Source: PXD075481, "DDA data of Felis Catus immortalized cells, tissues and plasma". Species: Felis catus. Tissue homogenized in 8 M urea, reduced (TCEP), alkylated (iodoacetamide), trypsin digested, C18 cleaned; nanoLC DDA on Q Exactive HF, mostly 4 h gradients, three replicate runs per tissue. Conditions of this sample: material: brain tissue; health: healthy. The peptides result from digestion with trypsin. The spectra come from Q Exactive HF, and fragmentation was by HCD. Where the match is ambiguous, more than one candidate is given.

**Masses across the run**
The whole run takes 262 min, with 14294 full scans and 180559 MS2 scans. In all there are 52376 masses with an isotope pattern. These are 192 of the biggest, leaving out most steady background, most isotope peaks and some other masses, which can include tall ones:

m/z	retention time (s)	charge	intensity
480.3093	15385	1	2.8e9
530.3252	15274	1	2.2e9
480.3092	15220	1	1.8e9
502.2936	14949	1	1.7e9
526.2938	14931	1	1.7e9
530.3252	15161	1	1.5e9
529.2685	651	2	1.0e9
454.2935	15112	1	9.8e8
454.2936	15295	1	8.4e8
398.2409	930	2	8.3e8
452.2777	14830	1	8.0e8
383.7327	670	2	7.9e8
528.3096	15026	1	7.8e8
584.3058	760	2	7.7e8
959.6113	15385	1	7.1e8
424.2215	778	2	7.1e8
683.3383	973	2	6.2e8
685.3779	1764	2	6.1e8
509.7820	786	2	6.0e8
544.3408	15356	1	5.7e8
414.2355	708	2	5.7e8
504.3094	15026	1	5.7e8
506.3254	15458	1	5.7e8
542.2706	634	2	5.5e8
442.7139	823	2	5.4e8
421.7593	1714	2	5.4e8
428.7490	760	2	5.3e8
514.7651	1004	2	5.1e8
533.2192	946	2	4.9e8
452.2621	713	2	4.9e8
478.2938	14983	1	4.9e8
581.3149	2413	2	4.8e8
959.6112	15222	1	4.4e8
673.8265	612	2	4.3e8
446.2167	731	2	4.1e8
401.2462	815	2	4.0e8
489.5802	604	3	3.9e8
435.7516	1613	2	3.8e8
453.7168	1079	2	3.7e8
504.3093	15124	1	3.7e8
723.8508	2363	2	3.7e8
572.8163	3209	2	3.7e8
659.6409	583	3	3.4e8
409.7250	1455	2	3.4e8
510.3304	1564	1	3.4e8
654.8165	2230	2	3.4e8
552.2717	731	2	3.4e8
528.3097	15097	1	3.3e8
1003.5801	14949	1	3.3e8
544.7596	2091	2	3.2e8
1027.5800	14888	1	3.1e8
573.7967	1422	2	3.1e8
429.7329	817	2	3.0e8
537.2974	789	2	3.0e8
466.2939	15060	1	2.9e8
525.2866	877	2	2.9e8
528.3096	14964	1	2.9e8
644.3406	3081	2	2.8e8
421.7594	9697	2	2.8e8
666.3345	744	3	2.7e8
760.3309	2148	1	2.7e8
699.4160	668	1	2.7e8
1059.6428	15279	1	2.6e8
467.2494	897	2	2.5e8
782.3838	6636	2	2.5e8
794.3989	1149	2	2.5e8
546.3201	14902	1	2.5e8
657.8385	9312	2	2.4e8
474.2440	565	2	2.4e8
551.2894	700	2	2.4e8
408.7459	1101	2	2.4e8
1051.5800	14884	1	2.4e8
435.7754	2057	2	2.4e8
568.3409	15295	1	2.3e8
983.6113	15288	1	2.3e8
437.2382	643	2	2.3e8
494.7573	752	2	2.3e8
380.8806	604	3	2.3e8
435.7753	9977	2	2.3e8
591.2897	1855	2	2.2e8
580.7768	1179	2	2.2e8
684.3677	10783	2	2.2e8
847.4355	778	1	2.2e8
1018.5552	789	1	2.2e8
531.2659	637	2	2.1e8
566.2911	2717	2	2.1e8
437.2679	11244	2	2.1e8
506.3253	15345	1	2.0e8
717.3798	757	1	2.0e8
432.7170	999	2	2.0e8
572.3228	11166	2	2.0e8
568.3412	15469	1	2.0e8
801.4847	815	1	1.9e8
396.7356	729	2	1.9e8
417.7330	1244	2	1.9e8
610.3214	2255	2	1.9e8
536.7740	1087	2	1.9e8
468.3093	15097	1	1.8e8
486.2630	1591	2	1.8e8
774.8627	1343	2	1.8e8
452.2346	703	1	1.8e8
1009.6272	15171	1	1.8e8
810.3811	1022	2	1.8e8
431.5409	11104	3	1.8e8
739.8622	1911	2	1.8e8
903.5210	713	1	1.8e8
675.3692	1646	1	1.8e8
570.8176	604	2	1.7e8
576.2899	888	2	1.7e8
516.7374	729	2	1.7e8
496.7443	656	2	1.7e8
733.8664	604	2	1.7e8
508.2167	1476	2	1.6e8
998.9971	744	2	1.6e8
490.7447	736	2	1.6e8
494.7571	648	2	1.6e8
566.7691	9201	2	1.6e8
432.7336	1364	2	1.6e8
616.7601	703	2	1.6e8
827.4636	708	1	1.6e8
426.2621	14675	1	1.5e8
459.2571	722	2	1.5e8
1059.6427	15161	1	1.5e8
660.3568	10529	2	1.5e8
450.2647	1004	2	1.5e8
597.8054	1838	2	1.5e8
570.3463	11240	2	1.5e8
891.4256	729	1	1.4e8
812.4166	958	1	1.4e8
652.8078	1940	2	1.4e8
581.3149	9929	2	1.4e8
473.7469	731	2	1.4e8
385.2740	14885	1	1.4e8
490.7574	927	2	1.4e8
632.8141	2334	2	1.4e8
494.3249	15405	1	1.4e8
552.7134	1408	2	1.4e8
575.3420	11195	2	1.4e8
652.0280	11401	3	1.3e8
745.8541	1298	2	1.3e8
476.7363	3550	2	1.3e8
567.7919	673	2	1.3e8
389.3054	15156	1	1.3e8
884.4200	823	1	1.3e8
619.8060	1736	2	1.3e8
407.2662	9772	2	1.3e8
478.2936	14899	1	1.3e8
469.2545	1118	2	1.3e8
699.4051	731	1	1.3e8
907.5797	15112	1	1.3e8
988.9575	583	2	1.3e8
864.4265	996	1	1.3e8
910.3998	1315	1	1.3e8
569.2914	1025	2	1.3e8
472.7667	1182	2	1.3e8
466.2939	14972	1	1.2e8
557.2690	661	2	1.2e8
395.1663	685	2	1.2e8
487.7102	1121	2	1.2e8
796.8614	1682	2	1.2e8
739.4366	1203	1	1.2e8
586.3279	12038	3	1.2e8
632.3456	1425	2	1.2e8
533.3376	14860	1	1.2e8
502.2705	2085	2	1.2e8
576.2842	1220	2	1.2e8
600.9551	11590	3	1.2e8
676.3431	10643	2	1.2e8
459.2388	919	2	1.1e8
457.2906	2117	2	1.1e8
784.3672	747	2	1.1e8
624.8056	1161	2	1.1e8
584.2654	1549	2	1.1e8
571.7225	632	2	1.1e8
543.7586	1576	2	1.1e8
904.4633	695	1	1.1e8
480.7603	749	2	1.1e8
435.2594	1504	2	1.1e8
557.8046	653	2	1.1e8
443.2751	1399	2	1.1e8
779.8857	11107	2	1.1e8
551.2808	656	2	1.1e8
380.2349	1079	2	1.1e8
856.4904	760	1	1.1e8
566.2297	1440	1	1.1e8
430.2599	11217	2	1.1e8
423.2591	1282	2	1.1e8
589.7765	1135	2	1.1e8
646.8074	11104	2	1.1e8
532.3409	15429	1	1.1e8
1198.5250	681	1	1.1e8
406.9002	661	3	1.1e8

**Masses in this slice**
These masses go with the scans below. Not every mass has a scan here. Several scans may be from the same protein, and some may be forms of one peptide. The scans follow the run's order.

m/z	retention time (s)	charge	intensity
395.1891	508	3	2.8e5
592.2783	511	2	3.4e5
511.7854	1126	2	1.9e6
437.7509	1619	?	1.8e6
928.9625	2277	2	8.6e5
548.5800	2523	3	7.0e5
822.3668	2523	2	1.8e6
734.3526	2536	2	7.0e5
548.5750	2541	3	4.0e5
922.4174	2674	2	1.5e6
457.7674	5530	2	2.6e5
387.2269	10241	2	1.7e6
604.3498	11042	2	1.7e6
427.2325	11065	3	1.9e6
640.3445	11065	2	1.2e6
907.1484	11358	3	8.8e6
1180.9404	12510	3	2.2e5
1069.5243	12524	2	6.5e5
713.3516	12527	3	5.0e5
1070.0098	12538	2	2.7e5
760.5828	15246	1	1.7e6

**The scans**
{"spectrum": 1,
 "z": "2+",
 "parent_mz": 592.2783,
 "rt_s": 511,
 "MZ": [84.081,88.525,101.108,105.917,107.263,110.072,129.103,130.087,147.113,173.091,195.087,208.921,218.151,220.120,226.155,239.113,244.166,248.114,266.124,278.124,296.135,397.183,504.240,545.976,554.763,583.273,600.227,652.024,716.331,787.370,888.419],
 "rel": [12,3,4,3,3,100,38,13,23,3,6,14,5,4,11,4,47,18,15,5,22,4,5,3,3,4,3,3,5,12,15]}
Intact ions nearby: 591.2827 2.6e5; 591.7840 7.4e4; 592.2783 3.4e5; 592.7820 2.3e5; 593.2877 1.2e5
Interpreted peaks: 147.11 y1 +K, 244.17 y2 +P, 716.33 y7, 787.37 y8 +A, 888.42 y9 +T, 296.14 b3 +TGH, 397.18 b4 +T, 129.10 y1-H2O, 130.09 y1-NH3, 226.16 y2-H2O, 504.24 y10-H2O^2+, 278.12 b3-H2O, 583.27 parent-H2O^2+, 173.09 int(TA), 195.09 int(GH), 239.11 int(HT), 84.08 imm. K-NH3, 101.11 imm. K, 110.07 imm. H
Best match: TGHTAGPC[Carbamidomethyl]SAPK - 85%
Source protein: NAC-A/B domain-containing protein (NACAD, A0ABI7XBN7)

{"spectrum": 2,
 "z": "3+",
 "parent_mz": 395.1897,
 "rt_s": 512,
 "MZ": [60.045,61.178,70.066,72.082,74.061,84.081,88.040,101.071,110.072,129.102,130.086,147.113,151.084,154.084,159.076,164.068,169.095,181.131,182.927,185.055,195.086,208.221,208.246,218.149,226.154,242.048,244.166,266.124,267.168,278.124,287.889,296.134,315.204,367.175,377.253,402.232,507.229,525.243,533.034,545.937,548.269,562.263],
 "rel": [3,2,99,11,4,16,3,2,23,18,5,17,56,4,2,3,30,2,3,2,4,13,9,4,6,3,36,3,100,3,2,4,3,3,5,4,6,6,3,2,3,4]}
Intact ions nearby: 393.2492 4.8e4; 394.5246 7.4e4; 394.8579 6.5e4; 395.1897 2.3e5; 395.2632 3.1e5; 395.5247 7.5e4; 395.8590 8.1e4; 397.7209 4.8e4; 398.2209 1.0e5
The same neutral mass as scan 1, in a different charge state and at about the same time. The peaks in common include that scan's b3, y1 and y2.
Interpreted peaks: 147.11 y1 +K, 74.06 y1^2+, 244.17 y2 +P, 315.20 y3 +A, 402.23 y4 +S, 562.26 y5 +C[Carbamidomethyl], 159.08 b2 +TG, 296.13 b3 +H, 525.24 b6 +TAG, 129.10 y1-H2O, 130.09 y1-NH3, 226.15 y2-H2O, 278.12 b3-H2O, 507.23 b6-H2O, 195.09 int(GH), 367.18 int(GHTA), 60.05 imm. S, 70.07 imm. P, 84.08 imm. K-NH3, 110.07 imm. H
Best match: TGHTAGPC[Carbamidomethyl]SAPK - 99%
Source protein: NAC-A/B domain-containing protein (NACAD, A0ABI7XBN7)

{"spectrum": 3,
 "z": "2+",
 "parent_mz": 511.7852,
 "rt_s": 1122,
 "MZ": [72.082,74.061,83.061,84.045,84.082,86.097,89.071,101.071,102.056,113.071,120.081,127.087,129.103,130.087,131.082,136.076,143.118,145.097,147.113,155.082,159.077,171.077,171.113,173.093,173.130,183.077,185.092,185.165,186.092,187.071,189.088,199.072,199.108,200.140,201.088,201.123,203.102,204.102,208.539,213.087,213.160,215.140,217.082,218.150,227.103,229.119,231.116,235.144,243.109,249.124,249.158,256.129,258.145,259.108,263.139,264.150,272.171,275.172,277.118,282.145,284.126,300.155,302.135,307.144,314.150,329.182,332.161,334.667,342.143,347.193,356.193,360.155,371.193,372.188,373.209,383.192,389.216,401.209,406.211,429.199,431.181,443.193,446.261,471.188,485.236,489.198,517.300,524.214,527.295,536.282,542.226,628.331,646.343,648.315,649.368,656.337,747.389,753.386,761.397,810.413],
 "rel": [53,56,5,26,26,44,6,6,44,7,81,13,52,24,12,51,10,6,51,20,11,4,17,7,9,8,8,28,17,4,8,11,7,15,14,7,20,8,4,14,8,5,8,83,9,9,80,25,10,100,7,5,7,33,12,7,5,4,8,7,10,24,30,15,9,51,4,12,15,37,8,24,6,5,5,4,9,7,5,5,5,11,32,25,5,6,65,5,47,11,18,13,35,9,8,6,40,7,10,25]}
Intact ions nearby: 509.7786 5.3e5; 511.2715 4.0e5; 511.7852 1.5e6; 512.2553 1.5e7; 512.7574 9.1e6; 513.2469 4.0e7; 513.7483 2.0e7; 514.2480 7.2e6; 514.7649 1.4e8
Interpreted peaks: 272.17 y2 +PR, 527.30 y5 +PSA, 264.15 y5^2+, 656.34 y6 +E, 753.39 y7 +P, 810.41 y8 +G, 213.16 b2 +VL, 185.17 a2, 72.08 imm. V, 84.05 imm. E-H2O, 86.10 imm. L/I, 102.06 imm. E
Best match: VLGPEPSAPR - 90%
Source protein: NAC-A/B domain-containing protein (NACAD, A0ABI7XBN7)

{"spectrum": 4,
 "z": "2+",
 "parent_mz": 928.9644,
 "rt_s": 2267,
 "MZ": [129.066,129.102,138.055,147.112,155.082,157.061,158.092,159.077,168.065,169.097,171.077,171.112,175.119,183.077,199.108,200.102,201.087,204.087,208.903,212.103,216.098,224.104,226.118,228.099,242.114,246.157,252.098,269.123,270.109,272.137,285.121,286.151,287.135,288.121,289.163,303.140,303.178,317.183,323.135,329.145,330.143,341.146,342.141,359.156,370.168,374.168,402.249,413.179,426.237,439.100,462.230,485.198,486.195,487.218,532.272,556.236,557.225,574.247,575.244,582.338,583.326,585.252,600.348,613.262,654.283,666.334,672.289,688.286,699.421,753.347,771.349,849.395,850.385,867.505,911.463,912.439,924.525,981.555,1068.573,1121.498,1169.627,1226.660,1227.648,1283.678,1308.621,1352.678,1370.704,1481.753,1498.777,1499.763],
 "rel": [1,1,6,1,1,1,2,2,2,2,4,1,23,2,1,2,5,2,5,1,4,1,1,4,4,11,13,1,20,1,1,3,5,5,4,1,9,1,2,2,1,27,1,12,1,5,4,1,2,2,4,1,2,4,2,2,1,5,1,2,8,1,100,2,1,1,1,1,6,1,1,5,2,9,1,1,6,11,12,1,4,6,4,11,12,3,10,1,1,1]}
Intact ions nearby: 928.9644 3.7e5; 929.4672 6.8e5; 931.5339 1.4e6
Interpreted peaks: 175.12 y1 +R, 303.18 y2 +Q, 402.25 y3 +V, 600.35 y5 +PT, 699.42 y6 +V, 867.51 y8 +PA, 924.53 y9 +G, 981.56 y10 +G, 1068.57 y11 +S, 1169.63 y12 +T, 1226.66 y13 +G, 1283.68 y14 +G, 1370.70 y15 +S, 1498.78 y16 +Q, 201.09 b2 +[Acetyl]-AS, 288.12 b3 +S, 359.16 b4 +A, 487.22 b5 +Q, 574.25 b6 +S, 688.29 b8 +GG, 158.09 y1-NH3, 286.15 y2-NH3, 582.34 y5-H2O, 583.33 y5-NH3, 1352.68 y15-H2O, 1481.75 y16-NH3, 183.08 b2-H2O, 270.11 b3-H2O, 341.15 b4-H2O, 556.24 b6-H2O, 557.23 b6-NH3, 613.26 b7-H2O, 155.08 int(GP), 159.08 int(SA), 169.10 int(PA), 171.11 int(AV), 199.11 int(PT), 200.10 int(AQ), 212.10 int(GGP), 216.10 int(QS), 226.12 int(GPA), 269.12 int(SAQ-H2O), 287.14 int(SAQ), 330.14 int(QSGG), 374.17 int(SSAQ), 426.24 int(PTVQ)
Best match: [Acetyl]-ASSAQSGGTSGGPAVPTVQR - 99%
Source protein: Staphylococcal nuclease domain-containing protein (SND1, A0ABI7WSD9)

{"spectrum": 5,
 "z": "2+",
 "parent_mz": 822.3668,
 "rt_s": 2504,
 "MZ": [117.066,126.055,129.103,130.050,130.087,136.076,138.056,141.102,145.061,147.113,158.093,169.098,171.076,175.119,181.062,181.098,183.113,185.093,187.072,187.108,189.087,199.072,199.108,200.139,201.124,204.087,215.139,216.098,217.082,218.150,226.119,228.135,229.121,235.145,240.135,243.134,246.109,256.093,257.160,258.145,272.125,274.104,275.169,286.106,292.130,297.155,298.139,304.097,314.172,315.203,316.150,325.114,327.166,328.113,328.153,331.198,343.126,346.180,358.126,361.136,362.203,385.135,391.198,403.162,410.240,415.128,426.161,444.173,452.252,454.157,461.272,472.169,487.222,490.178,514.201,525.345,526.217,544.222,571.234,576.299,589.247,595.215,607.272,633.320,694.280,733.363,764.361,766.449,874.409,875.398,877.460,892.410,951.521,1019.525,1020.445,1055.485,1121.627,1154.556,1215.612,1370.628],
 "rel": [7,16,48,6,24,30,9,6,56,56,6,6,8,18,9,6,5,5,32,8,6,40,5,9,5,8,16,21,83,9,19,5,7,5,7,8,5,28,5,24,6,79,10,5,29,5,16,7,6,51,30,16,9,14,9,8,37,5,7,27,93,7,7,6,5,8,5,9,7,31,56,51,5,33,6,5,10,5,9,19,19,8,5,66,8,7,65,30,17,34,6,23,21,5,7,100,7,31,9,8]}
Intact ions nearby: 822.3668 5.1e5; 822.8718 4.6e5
Interpreted peaks: 147.11 y1 +K, 275.17 y2 +Q, 362.20 y3 +S, 461.27 y4 +V, 576.30 y5 +D, 633.32 y6 +G, 764.36 y7 +M, 1055.49 y9 +YQ, 1154.56 y10 +V, 1370.63 y12 +SE, 145.06 b2 +SG, 274.10 b3 +E, 361.14 b4 +S, 490.18 b5 +E, 589.25 b6 +V, 129.10 y1-H2O, 130.09 y1-NH3, 257.16 y2-H2O, 258.15 y2-NH3, 874.41 y8-H2O, 875.40 y8-NH3, 256.09 b3-H2O, 343.13 b4-H2O, 472.17 b5-H2O, 571.23 b6-H2O, 117.07 a2, 246.11 a3, 169.10 int(VS-H2O), 187.07 int(GE), 187.11 int(VS), 189.09 int(ES-CO), 199.07 int(ES-H2O), 201.12 int(EV-CO), 216.10 int(SQ), 217.08 int(ES), 229.12 int(EV), 272.13 int(GDV), 292.13 int(YQ), 298.14 int(SEV-H2O), 304.10 int(MGD), 316.15 int(SEV), 391.20 int(VYQ), 403.16 int(MGDV), 136.08 imm. Y
Best match: SGESEVYQMGDVSQK - 99%
Source protein: Single-stranded DNA-binding protein, mitochondrial (SSBP1, A0ABI7YWW2)

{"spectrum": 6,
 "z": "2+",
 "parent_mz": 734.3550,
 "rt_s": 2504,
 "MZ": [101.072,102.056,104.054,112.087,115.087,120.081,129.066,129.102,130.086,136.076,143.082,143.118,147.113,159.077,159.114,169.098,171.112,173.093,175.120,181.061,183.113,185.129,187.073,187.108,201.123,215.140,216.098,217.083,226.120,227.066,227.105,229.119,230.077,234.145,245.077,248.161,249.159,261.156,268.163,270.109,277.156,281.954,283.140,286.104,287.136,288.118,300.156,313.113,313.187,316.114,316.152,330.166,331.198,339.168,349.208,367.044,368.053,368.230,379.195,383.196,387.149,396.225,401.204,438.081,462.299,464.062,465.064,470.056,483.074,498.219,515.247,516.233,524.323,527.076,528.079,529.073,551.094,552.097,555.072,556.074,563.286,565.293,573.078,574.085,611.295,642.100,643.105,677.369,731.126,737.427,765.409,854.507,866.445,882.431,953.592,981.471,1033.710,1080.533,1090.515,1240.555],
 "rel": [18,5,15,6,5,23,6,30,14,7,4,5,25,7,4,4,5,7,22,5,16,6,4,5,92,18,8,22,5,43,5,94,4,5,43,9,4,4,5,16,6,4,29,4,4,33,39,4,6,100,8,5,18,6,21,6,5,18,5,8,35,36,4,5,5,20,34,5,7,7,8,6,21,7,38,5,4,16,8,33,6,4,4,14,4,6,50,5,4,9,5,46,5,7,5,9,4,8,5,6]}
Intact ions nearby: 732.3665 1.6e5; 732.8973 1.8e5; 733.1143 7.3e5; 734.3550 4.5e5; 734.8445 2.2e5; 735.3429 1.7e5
Interpreted peaks: no ion series assigned
Best match: no confident match

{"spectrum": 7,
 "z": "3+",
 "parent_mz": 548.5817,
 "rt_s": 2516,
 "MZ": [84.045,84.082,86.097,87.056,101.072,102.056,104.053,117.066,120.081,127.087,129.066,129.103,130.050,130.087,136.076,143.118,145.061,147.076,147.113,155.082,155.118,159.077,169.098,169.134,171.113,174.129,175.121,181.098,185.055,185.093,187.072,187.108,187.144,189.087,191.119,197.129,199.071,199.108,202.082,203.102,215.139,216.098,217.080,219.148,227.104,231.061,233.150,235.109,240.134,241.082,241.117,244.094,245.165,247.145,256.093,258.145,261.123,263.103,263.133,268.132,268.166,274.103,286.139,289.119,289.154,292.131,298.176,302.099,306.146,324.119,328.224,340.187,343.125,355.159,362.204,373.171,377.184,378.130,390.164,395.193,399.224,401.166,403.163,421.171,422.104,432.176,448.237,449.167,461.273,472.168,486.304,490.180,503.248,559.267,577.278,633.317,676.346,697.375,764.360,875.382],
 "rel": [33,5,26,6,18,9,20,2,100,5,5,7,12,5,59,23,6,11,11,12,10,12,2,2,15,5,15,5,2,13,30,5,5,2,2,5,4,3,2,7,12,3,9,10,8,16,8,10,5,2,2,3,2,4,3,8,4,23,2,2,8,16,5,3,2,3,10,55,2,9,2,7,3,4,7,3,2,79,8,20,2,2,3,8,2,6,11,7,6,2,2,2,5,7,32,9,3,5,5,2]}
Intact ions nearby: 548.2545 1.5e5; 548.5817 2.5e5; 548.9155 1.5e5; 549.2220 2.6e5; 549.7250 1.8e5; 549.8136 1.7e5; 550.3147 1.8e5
Same neutral mass as scan 5, at another charge and at about the same time. Shared peaks include that scan's b2, b3, b5, y1, y3, y4, y6 and y7.
Interpreted peaks: 147.11 y1 +K, 362.20 y3 +SQ, 461.27 y4 +V, 633.32 y6 +GD, 764.36 y7 +M, 145.06 b2 +SG, 274.10 b3 +E, 490.18 b5 +SE, 129.10 y1-H2O, 130.09 y1-NH3, 258.15 y2-NH3, 559.27 y5-NH3, 256.09 b3-H2O, 343.13 b4-H2O, 472.17 b5-H2O, 117.07 a2, 84.05 imm. E-H2O, 84.08 imm. K-NH3, 101.07 imm. Q, 102.06 imm. E, 104.05 imm. M, 136.08 imm. Y
Best match: SGESEVYQMGDVSQK - 99%
Source protein: Single-stranded DNA-binding protein, mitochondrial (SSBP1, A0ABI7YWW2)

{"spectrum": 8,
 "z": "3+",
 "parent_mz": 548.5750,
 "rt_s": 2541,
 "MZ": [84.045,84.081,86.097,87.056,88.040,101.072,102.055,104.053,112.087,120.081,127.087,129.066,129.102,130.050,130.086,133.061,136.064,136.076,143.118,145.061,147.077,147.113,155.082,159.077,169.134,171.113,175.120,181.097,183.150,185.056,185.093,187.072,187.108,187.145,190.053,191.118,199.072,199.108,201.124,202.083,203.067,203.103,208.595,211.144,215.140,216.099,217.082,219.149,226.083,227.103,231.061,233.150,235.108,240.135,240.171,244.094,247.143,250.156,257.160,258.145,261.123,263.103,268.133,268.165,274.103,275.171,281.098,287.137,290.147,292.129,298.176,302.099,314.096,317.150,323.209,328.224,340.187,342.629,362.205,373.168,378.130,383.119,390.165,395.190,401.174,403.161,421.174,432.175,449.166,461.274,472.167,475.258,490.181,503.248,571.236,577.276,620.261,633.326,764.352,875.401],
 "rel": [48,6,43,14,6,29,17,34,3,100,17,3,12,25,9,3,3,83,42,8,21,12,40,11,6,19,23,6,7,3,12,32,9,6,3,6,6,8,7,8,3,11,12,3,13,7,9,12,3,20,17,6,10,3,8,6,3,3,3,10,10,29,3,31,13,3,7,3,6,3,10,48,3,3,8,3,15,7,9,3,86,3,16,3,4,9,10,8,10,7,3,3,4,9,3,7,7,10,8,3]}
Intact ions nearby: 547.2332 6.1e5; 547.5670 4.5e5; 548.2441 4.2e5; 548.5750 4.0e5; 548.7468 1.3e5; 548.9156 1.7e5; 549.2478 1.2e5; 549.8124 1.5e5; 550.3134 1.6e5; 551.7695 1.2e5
The same neutral mass as scan 5, in a different charge state. Shared peaks include scan 5's b3, b5, y1, y2, y3, y4, y6 and y7.
Interpreted peaks: 147.11 y1 +K, 275.17 y2 +Q, 362.21 y3 +S, 461.27 y4 +V, 633.33 y6 +GD, 764.35 y7 +M, 145.06 b2 +SG, 274.10 b3 +E, 490.18 b5 +SE, 129.10 y1-H2O, 130.09 y1-NH3, 257.16 y2-H2O, 258.15 y2-NH3, 875.40 y8-NH3, 472.17 b5-H2O, 571.24 b6-H2O, 84.05 imm. E-H2O, 84.08 imm. K-NH3, 88.04 imm. D, 101.07 imm. Q, 102.06 imm. E, 104.05 imm. M, 136.08 imm. Y
Best match: SGESEVYQMGDVSQK - 99%
Source protein: Single-stranded DNA-binding protein, mitochondrial (SSBP1, A0ABI7YWW2)

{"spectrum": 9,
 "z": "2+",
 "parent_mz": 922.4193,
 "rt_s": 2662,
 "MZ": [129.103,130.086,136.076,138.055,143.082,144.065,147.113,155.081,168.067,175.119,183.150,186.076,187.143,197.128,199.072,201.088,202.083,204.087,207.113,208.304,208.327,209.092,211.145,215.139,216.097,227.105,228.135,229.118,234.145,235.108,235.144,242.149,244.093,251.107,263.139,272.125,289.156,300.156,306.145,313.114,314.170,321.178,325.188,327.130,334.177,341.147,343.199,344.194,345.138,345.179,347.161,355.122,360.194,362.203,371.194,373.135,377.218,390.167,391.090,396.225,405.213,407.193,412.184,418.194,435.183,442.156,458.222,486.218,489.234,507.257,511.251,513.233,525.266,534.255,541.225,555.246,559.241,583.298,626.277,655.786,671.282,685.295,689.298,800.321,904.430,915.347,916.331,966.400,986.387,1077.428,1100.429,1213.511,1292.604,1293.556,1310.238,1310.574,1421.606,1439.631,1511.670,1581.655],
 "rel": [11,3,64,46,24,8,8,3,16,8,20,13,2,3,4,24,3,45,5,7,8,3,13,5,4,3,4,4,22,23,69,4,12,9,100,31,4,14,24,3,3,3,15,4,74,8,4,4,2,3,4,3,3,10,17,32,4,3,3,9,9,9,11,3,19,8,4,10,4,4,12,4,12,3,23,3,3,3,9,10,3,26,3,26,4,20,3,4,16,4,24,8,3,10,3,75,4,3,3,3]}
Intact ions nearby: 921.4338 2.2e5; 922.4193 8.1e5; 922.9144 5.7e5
Interpreted peaks: 147.11 y1 +K, 234.15 y2 +S, 362.20 y3 +Q, 525.27 y4 +Y, 685.30 y5 +C[Carbamidomethyl], 800.32 y6 +D, 915.35 y7 +D, 986.39 y8 +A, 1100.43 y9 +N, 1213.51 y10 +L, 1310.57 y11 +P, 655.79 y11^2+, 263.14 b2 +VY, 334.18 b3 +A, 405.21 b4 +A, 534.26 b5 +E, 129.10 y1-H2O, 130.09 y1-NH3, 344.19 y3-H2O, 345.18 y3-NH3, 507.26 y4-H2O, 1421.61 y12-H2O, 235.14 a2, 377.22 a4, 143.08 int(AA), 183.15 int(PL-CO), 201.09 int(AE), 207.11 int(YA-CO), 211.15 int(PL), 216.10 int(QS), 228.14 int(LN), 235.11 int(YA), 272.13 int(AAE), 306.15 int(YAA), 325.19 int(PLN), 391.09 int(DDC[Carbamidomethyl]), 396.23 int(PLNA), 435.18 int(YAAE), 511.25 int(PLNAD), 626.28 int(PLNADD), 136.08 imm. Y
Best match: VYAAEPLNADDC[Carbamidomethyl]YQSK - 99%
Source protein: L-serine ammonia-lyase (SRR, A0ABI8AIH8)

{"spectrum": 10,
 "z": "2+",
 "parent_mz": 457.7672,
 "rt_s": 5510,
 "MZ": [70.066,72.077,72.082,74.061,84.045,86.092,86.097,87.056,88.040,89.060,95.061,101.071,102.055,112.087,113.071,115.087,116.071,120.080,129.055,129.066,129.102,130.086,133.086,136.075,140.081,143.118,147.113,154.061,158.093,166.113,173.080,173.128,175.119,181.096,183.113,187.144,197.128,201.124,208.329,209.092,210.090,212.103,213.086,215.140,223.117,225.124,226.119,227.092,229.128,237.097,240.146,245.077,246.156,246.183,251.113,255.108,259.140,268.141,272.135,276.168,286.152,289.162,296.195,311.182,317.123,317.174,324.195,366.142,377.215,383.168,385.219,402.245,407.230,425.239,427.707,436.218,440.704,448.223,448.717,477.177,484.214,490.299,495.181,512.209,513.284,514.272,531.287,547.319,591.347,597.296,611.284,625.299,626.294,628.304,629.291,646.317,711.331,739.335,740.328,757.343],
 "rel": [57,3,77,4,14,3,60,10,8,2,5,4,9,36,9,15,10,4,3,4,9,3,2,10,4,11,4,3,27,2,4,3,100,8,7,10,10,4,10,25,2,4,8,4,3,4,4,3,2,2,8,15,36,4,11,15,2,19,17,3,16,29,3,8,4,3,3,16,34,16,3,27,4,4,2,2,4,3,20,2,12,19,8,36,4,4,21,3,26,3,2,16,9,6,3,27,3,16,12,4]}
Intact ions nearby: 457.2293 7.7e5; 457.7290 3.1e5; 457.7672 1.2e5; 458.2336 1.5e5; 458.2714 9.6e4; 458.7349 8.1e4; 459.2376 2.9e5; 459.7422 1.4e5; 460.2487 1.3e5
Interpreted peaks: 175.12 y1 +R, 276.17 y2 +T, 377.22 y3 +T, 490.30 y4 +I, 591.35 y5 +T, 225.12 b2 +[Gln->pyro-Glu]-QL, 324.20 b3 +V, 425.24 b4 +T, 158.09 y1-NH3, 259.14 y2-NH3, 407.23 b4-H2O, 84.05 a1, 197.13 a2, 296.20 a3, 72.08 imm. V, 74.06 imm. T, 86.10 imm. L/I, 101.07 imm. Q, 112.09 imm. R-NH3
Best match: [Gln->pyro-Glu]-QLVTITTR - 99%
Source protein: Arf-GAP domain-containing protein (GIT1, A0ABI8ABX5)

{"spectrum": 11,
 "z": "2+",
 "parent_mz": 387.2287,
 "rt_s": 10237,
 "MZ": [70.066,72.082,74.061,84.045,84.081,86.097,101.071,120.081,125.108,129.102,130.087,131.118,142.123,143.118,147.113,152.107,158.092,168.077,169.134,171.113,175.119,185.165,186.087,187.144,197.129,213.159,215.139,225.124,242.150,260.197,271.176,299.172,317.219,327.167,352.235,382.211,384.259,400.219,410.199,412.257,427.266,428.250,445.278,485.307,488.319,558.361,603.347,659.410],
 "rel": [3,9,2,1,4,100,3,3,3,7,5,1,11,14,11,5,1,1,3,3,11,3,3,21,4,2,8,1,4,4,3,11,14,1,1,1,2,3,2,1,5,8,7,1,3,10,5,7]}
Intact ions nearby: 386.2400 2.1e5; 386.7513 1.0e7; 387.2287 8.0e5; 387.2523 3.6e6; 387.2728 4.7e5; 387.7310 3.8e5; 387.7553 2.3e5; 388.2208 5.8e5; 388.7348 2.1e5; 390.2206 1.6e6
Interpreted peaks: 175.12 y1 +R, 488.32 y4 +SIL, 603.35 y5 +D, 171.11 b2 +AV, 158.09 y1-NH3, 271.18 y2-NH3, 384.26 y3-NH3, 143.12 a2, 72.08 imm. V, 86.10 imm. L/I
Best match: AVDSILR - 85%
Source protein: glycerophosphocholine cholinephosphodiesterase (ENPP6, A0ABI7WY19)
Likely also present: LTIQGLK, charge 2, m/z 386.75; its peaks: 147.11 y1, 215.14 b2, 260.20 y2, 317.22 y3, 445.28 y4, 558.36 y5, 659.41 y6

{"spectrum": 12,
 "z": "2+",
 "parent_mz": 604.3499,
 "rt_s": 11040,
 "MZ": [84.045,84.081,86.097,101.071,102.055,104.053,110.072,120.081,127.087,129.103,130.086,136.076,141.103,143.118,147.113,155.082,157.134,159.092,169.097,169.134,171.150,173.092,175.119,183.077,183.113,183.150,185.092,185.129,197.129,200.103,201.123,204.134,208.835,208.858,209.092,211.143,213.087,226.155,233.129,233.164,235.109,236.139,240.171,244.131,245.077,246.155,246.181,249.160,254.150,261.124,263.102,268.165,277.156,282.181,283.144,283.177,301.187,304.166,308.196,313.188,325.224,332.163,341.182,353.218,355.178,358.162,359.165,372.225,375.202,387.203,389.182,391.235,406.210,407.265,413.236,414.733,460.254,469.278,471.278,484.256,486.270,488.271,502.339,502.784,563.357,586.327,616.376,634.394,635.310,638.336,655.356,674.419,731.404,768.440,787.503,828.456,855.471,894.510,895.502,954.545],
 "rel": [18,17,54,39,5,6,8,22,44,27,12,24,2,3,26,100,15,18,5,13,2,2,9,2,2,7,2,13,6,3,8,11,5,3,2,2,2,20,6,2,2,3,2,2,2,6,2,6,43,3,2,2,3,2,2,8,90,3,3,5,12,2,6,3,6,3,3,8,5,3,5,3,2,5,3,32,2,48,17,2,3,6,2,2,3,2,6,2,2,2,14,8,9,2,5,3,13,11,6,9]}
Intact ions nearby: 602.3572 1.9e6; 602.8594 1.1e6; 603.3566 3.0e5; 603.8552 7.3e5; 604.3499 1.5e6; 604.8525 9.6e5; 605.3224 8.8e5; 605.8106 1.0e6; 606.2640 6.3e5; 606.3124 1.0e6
Interpreted peaks: 147.11 y1 +K, 204.13 y2 +G, 301.19 y3 +P, 372.23 y4 +A, 469.28 y5 +P, 655.36 y6 +W, 768.44 y7 +L, 855.47 y8 +S, 954.55 y9 +V, 155.08 b2 +GP, 254.15 b3 +V, 353.22 b4 +V, 129.10 y1-H2O, 130.09 y1-NH3, 283.18 y3-H2O, 638.34 y6-NH3, 236.14 b3-H2O, 127.09 a2, 226.16 a3, 325.22 a4, 141.10 int(PA-CO), 169.10 int(PA), 169.13 int(PV-CO), 183.11 int(SL-H2O), 197.13 int(PV), 201.12 int(SL), 355.18 int(WPA), 387.20 int(SLW), 484.26 int(SLWP), 486.27 int(VSLW), 84.08 imm. K-NH3, 86.10 imm. L/I, 159.09 imm. W
Best match: GPVVSLWPAPGK - 99%
Source protein: glycerophosphocholine cholinephosphodiesterase (ENPP6, A0ABI7WY19)

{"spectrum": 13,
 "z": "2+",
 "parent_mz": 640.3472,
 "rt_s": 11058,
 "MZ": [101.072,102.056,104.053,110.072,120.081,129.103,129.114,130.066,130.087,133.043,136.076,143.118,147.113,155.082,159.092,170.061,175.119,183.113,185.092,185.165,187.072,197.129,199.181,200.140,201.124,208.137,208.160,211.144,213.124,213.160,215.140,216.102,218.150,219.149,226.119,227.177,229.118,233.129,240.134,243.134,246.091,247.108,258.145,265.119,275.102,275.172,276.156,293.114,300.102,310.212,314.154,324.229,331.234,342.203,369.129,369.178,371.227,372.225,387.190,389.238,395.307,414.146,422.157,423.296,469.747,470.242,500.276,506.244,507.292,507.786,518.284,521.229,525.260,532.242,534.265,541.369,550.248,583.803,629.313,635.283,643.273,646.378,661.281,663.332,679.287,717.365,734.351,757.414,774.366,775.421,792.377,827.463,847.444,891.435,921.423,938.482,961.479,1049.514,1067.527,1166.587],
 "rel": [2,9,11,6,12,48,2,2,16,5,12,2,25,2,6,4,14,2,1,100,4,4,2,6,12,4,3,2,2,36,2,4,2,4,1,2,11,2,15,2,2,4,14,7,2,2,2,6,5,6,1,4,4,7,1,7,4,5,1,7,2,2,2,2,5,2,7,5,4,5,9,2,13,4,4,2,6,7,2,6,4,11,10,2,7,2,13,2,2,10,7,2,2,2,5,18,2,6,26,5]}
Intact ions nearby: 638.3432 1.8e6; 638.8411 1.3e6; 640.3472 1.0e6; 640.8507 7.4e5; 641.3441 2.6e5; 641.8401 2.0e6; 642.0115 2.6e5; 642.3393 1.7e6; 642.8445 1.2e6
Interpreted peaks: 147.11 y1 +K, 276.16 y2 +E, 389.24 y3 +L, 518.28 y4 +E, 646.38 y5 +K, 775.42 y6 +E, 938.48 y7 +Y, 469.75 y7^2+, 1067.53 y8 +E, 534.27 y8^2+, 1166.59 y9 +V, 583.80 y9^2+, 213.16 b2 +IV, 342.20 b3 +E, 891.44 b7, 129.10 y1-H2O, 130.09 y1-NH3, 258.15 y2-H2O, 371.23 y3-H2O, 500.28 y4-H2O, 757.41 y6-H2O, 1049.51 y8-H2O, 525.26 y8-H2O^2+, 185.17 a2, 201.12 int(VE-CO), 215.14 int(EL-CO), 229.12 int(VE), 243.13 int(EL), 265.12 int(EY-CO), 275.10 int(EY-H2O), 293.11 int(EY), 369.18 int(EKE-H2O), 387.19 int(EKE), 422.16 int(EYE), 550.25 int(EYEK), 102.06 imm. E, 136.08 imm. Y
Best match: IVEYEKELEK - 99%
Source protein: ATP synthase peripheral stalk subunit d, mitochondrial (ATP5PD, A0ABI8AL43)

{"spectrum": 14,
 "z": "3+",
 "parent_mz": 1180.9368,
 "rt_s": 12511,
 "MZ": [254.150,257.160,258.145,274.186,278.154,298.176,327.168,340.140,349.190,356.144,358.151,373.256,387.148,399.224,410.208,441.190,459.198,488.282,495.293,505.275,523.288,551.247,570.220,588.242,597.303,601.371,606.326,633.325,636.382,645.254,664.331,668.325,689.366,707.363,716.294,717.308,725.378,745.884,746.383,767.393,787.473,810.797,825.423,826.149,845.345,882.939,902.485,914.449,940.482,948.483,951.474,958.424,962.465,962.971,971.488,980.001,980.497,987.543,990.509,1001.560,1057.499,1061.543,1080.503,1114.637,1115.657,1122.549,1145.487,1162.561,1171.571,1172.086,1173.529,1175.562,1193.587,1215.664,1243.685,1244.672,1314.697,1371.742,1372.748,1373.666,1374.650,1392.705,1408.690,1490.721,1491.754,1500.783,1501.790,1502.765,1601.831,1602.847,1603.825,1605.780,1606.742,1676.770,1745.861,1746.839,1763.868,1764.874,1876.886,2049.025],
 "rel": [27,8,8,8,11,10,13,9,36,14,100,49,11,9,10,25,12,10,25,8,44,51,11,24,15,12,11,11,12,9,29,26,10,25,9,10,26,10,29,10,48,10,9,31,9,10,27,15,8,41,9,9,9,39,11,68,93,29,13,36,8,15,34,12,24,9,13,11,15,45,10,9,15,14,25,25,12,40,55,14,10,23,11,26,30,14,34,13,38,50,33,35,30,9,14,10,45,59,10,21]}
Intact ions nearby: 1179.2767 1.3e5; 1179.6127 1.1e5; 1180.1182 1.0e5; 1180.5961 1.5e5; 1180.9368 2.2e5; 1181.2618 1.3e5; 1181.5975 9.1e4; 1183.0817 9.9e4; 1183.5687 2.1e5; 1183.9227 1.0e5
Interpreted peaks: no ion series assigned
Best match: unidentified

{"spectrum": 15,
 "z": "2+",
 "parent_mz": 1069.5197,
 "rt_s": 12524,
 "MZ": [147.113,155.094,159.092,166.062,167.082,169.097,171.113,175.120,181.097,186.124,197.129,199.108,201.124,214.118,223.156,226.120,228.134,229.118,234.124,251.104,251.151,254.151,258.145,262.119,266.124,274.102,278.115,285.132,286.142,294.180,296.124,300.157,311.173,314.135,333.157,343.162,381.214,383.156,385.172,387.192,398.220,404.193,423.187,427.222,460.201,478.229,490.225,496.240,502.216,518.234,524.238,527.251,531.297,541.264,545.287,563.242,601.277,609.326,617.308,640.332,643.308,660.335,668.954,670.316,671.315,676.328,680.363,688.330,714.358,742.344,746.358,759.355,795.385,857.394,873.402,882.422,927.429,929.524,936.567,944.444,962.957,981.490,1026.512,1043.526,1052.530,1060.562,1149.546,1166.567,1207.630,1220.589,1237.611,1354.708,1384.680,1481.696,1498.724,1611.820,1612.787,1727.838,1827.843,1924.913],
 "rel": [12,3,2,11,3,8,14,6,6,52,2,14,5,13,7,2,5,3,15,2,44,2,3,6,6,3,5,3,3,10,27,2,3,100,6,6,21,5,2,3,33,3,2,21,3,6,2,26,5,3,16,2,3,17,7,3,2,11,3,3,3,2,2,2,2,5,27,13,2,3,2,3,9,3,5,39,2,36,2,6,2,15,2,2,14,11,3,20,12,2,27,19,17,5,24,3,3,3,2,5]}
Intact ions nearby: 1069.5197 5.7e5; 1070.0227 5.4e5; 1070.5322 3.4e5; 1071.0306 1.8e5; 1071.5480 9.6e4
Interpreted peaks: 147.11 y1 +K, 294.18 y2 +F, 381.21 y3 +S, 496.24 y4 +D, 609.33 y5 +L, 680.36 y6 +A, 795.39 y7 +D, 882.42 y8 +S, 981.49 y9 +V, 1052.53 y10 +A, 1166.57 y11 +N, 1237.61 y12 +A, 1384.68 y13 +F, 1498.72 y14 +N, 1611.82 y15 +I, 1924.91 y18 +PTD, 962.96 y18^2+, 214.12 b2 +NV, 311.17 b3 +P, 527.25 b5 +TD, 640.33 b6 +I, 478.23 y4-H2O, 1149.55 y11-NH3, 1220.59 y12-NH3, 1481.70 y14-NH3, 186.12 a2, 258.15 int(AVS), 274.10 int(SDA), 296.12 int(PTD-H2O), 300.16 int(DAL), 314.14 int(PTD), 333.16 int(NFA), 343.16 int(DIN), 404.19 int(FANA), 427.22 int(PTDI), 541.26 int(PTDIN), 688.33 int(PTDINF)
Best match: NVPTDINFANAVSDALDSFK - 99%
Source protein: glycerophosphocholine cholinephosphodiesterase (ENPP6, A0ABI7WY19)

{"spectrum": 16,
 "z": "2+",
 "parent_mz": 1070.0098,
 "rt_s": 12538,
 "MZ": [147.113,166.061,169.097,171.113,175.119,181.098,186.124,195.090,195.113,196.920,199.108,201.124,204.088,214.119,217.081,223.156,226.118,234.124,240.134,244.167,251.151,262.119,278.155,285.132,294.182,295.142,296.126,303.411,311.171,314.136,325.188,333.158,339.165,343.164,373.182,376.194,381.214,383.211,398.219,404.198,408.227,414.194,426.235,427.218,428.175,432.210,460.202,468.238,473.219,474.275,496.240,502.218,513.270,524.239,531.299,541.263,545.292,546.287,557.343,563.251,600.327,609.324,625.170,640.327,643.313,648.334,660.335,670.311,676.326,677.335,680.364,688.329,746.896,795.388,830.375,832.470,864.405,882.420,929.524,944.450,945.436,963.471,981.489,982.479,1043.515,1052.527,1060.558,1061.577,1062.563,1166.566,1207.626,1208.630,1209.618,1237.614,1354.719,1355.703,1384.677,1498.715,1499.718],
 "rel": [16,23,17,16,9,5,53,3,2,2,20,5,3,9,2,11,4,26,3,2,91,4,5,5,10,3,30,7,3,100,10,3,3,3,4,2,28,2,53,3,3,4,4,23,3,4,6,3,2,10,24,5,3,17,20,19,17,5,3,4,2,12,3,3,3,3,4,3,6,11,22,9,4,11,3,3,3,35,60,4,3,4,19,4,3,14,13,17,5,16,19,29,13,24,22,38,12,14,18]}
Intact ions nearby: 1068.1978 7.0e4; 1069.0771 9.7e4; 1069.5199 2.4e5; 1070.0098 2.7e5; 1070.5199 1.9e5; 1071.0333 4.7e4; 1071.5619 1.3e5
Against scan 15, the neutral mass is about 0.98 Da heavier. Shared peaks include that scan's y6, y7, y8, y9, y10, y11, y12 and y13. Moved by the same mass: that scan's y14 to 1499.72.
Interpreted peaks: 147.11 y1 +K, 294.18 y2 +F, 381.21 y3 +S, 496.24 y4 +D, 609.32 y5 +L, 680.36 y6 +A, 795.39 y7 +D, 882.42 y8 +S, 981.49 y9 +V, 1052.53 y10 +A, 1166.57 y11 +N, 1237.61 y12 +A, 1384.68 y13 +F, 1499.72 y14 +N[Deamidated], 864.41 y16^2+ +DI, 963.47 y18^2+ +PT, 214.12 b2 +NV, 311.17 b3 +P, 640.33 b6 +TDI, 186.12 a2, 296.13 int(PTD-H2O), 314.14 int(PTD), 333.16 int(FAN), 427.22 int(PTDI)
Best match: NVPTDIN[Deamidated]FANAVSDALDSFK - 70% / NVPTDINFANAVSDALDSFK with an M+1 precursor - 30%
Source protein: glycerophosphocholine cholinephosphodiesterase (ENPP6, A0ABI7WY19)

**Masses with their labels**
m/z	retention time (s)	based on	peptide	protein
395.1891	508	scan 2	TGHTAGPC[Carbamidomethyl]SAPK	NACAD
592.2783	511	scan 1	TGHTAGPC[Carbamidomethyl]SAPK	NACAD
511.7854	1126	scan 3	VLGPEPSAPR	NACAD
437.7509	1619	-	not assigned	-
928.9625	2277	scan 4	[Acetyl]-ASSAQSGGTSGGPAVPTVQR	SND1
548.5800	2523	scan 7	SGESEVYQMGDVSQK	SSBP1
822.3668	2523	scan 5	SGESEVYQMGDVSQK	SSBP1
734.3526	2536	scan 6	not assigned	-
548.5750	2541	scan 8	SGESEVYQMGDVSQK	SSBP1
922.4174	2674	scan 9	VYAAEPLNADDC[Carbamidomethyl]YQSK	SRR
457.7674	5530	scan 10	[Gln->pyro-Glu]-QLVTITTR	GIT1
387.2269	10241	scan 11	AVDSILR	ENPP6
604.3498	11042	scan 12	GPVVSLWPAPGK	ENPP6
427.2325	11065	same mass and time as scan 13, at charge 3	IVEYEKELEK	ATP5PD
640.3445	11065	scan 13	IVEYEKELEK	ATP5PD
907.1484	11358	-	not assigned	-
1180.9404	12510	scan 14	not assigned	-
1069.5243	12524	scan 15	NVPTDINFANAVSDALDSFK	ENPP6
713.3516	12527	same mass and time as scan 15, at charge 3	NVPTDINFANAVSDALDSFK	ENPP6
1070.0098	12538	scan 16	NVPTDIN[Deamidated]FANAVSDALDSFK (uncertain)	ENPP6
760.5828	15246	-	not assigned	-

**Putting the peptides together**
- Scans 1, 2 and 3: 2 peptides of NAC-A/B domain-containing protein (NACAD, A0ABI7XBN7). These scans cover residues 1652-1663 and 1789-1798 of its 2148 residues.
- Scans 11, 12, 15 and 16: 3 peptides of glycerophosphocholine cholinephosphodiesterase (ENPP6, A0ABI7WY19). These scans cover residues 215-234, 268-274 and 327-338 of its 496 residues.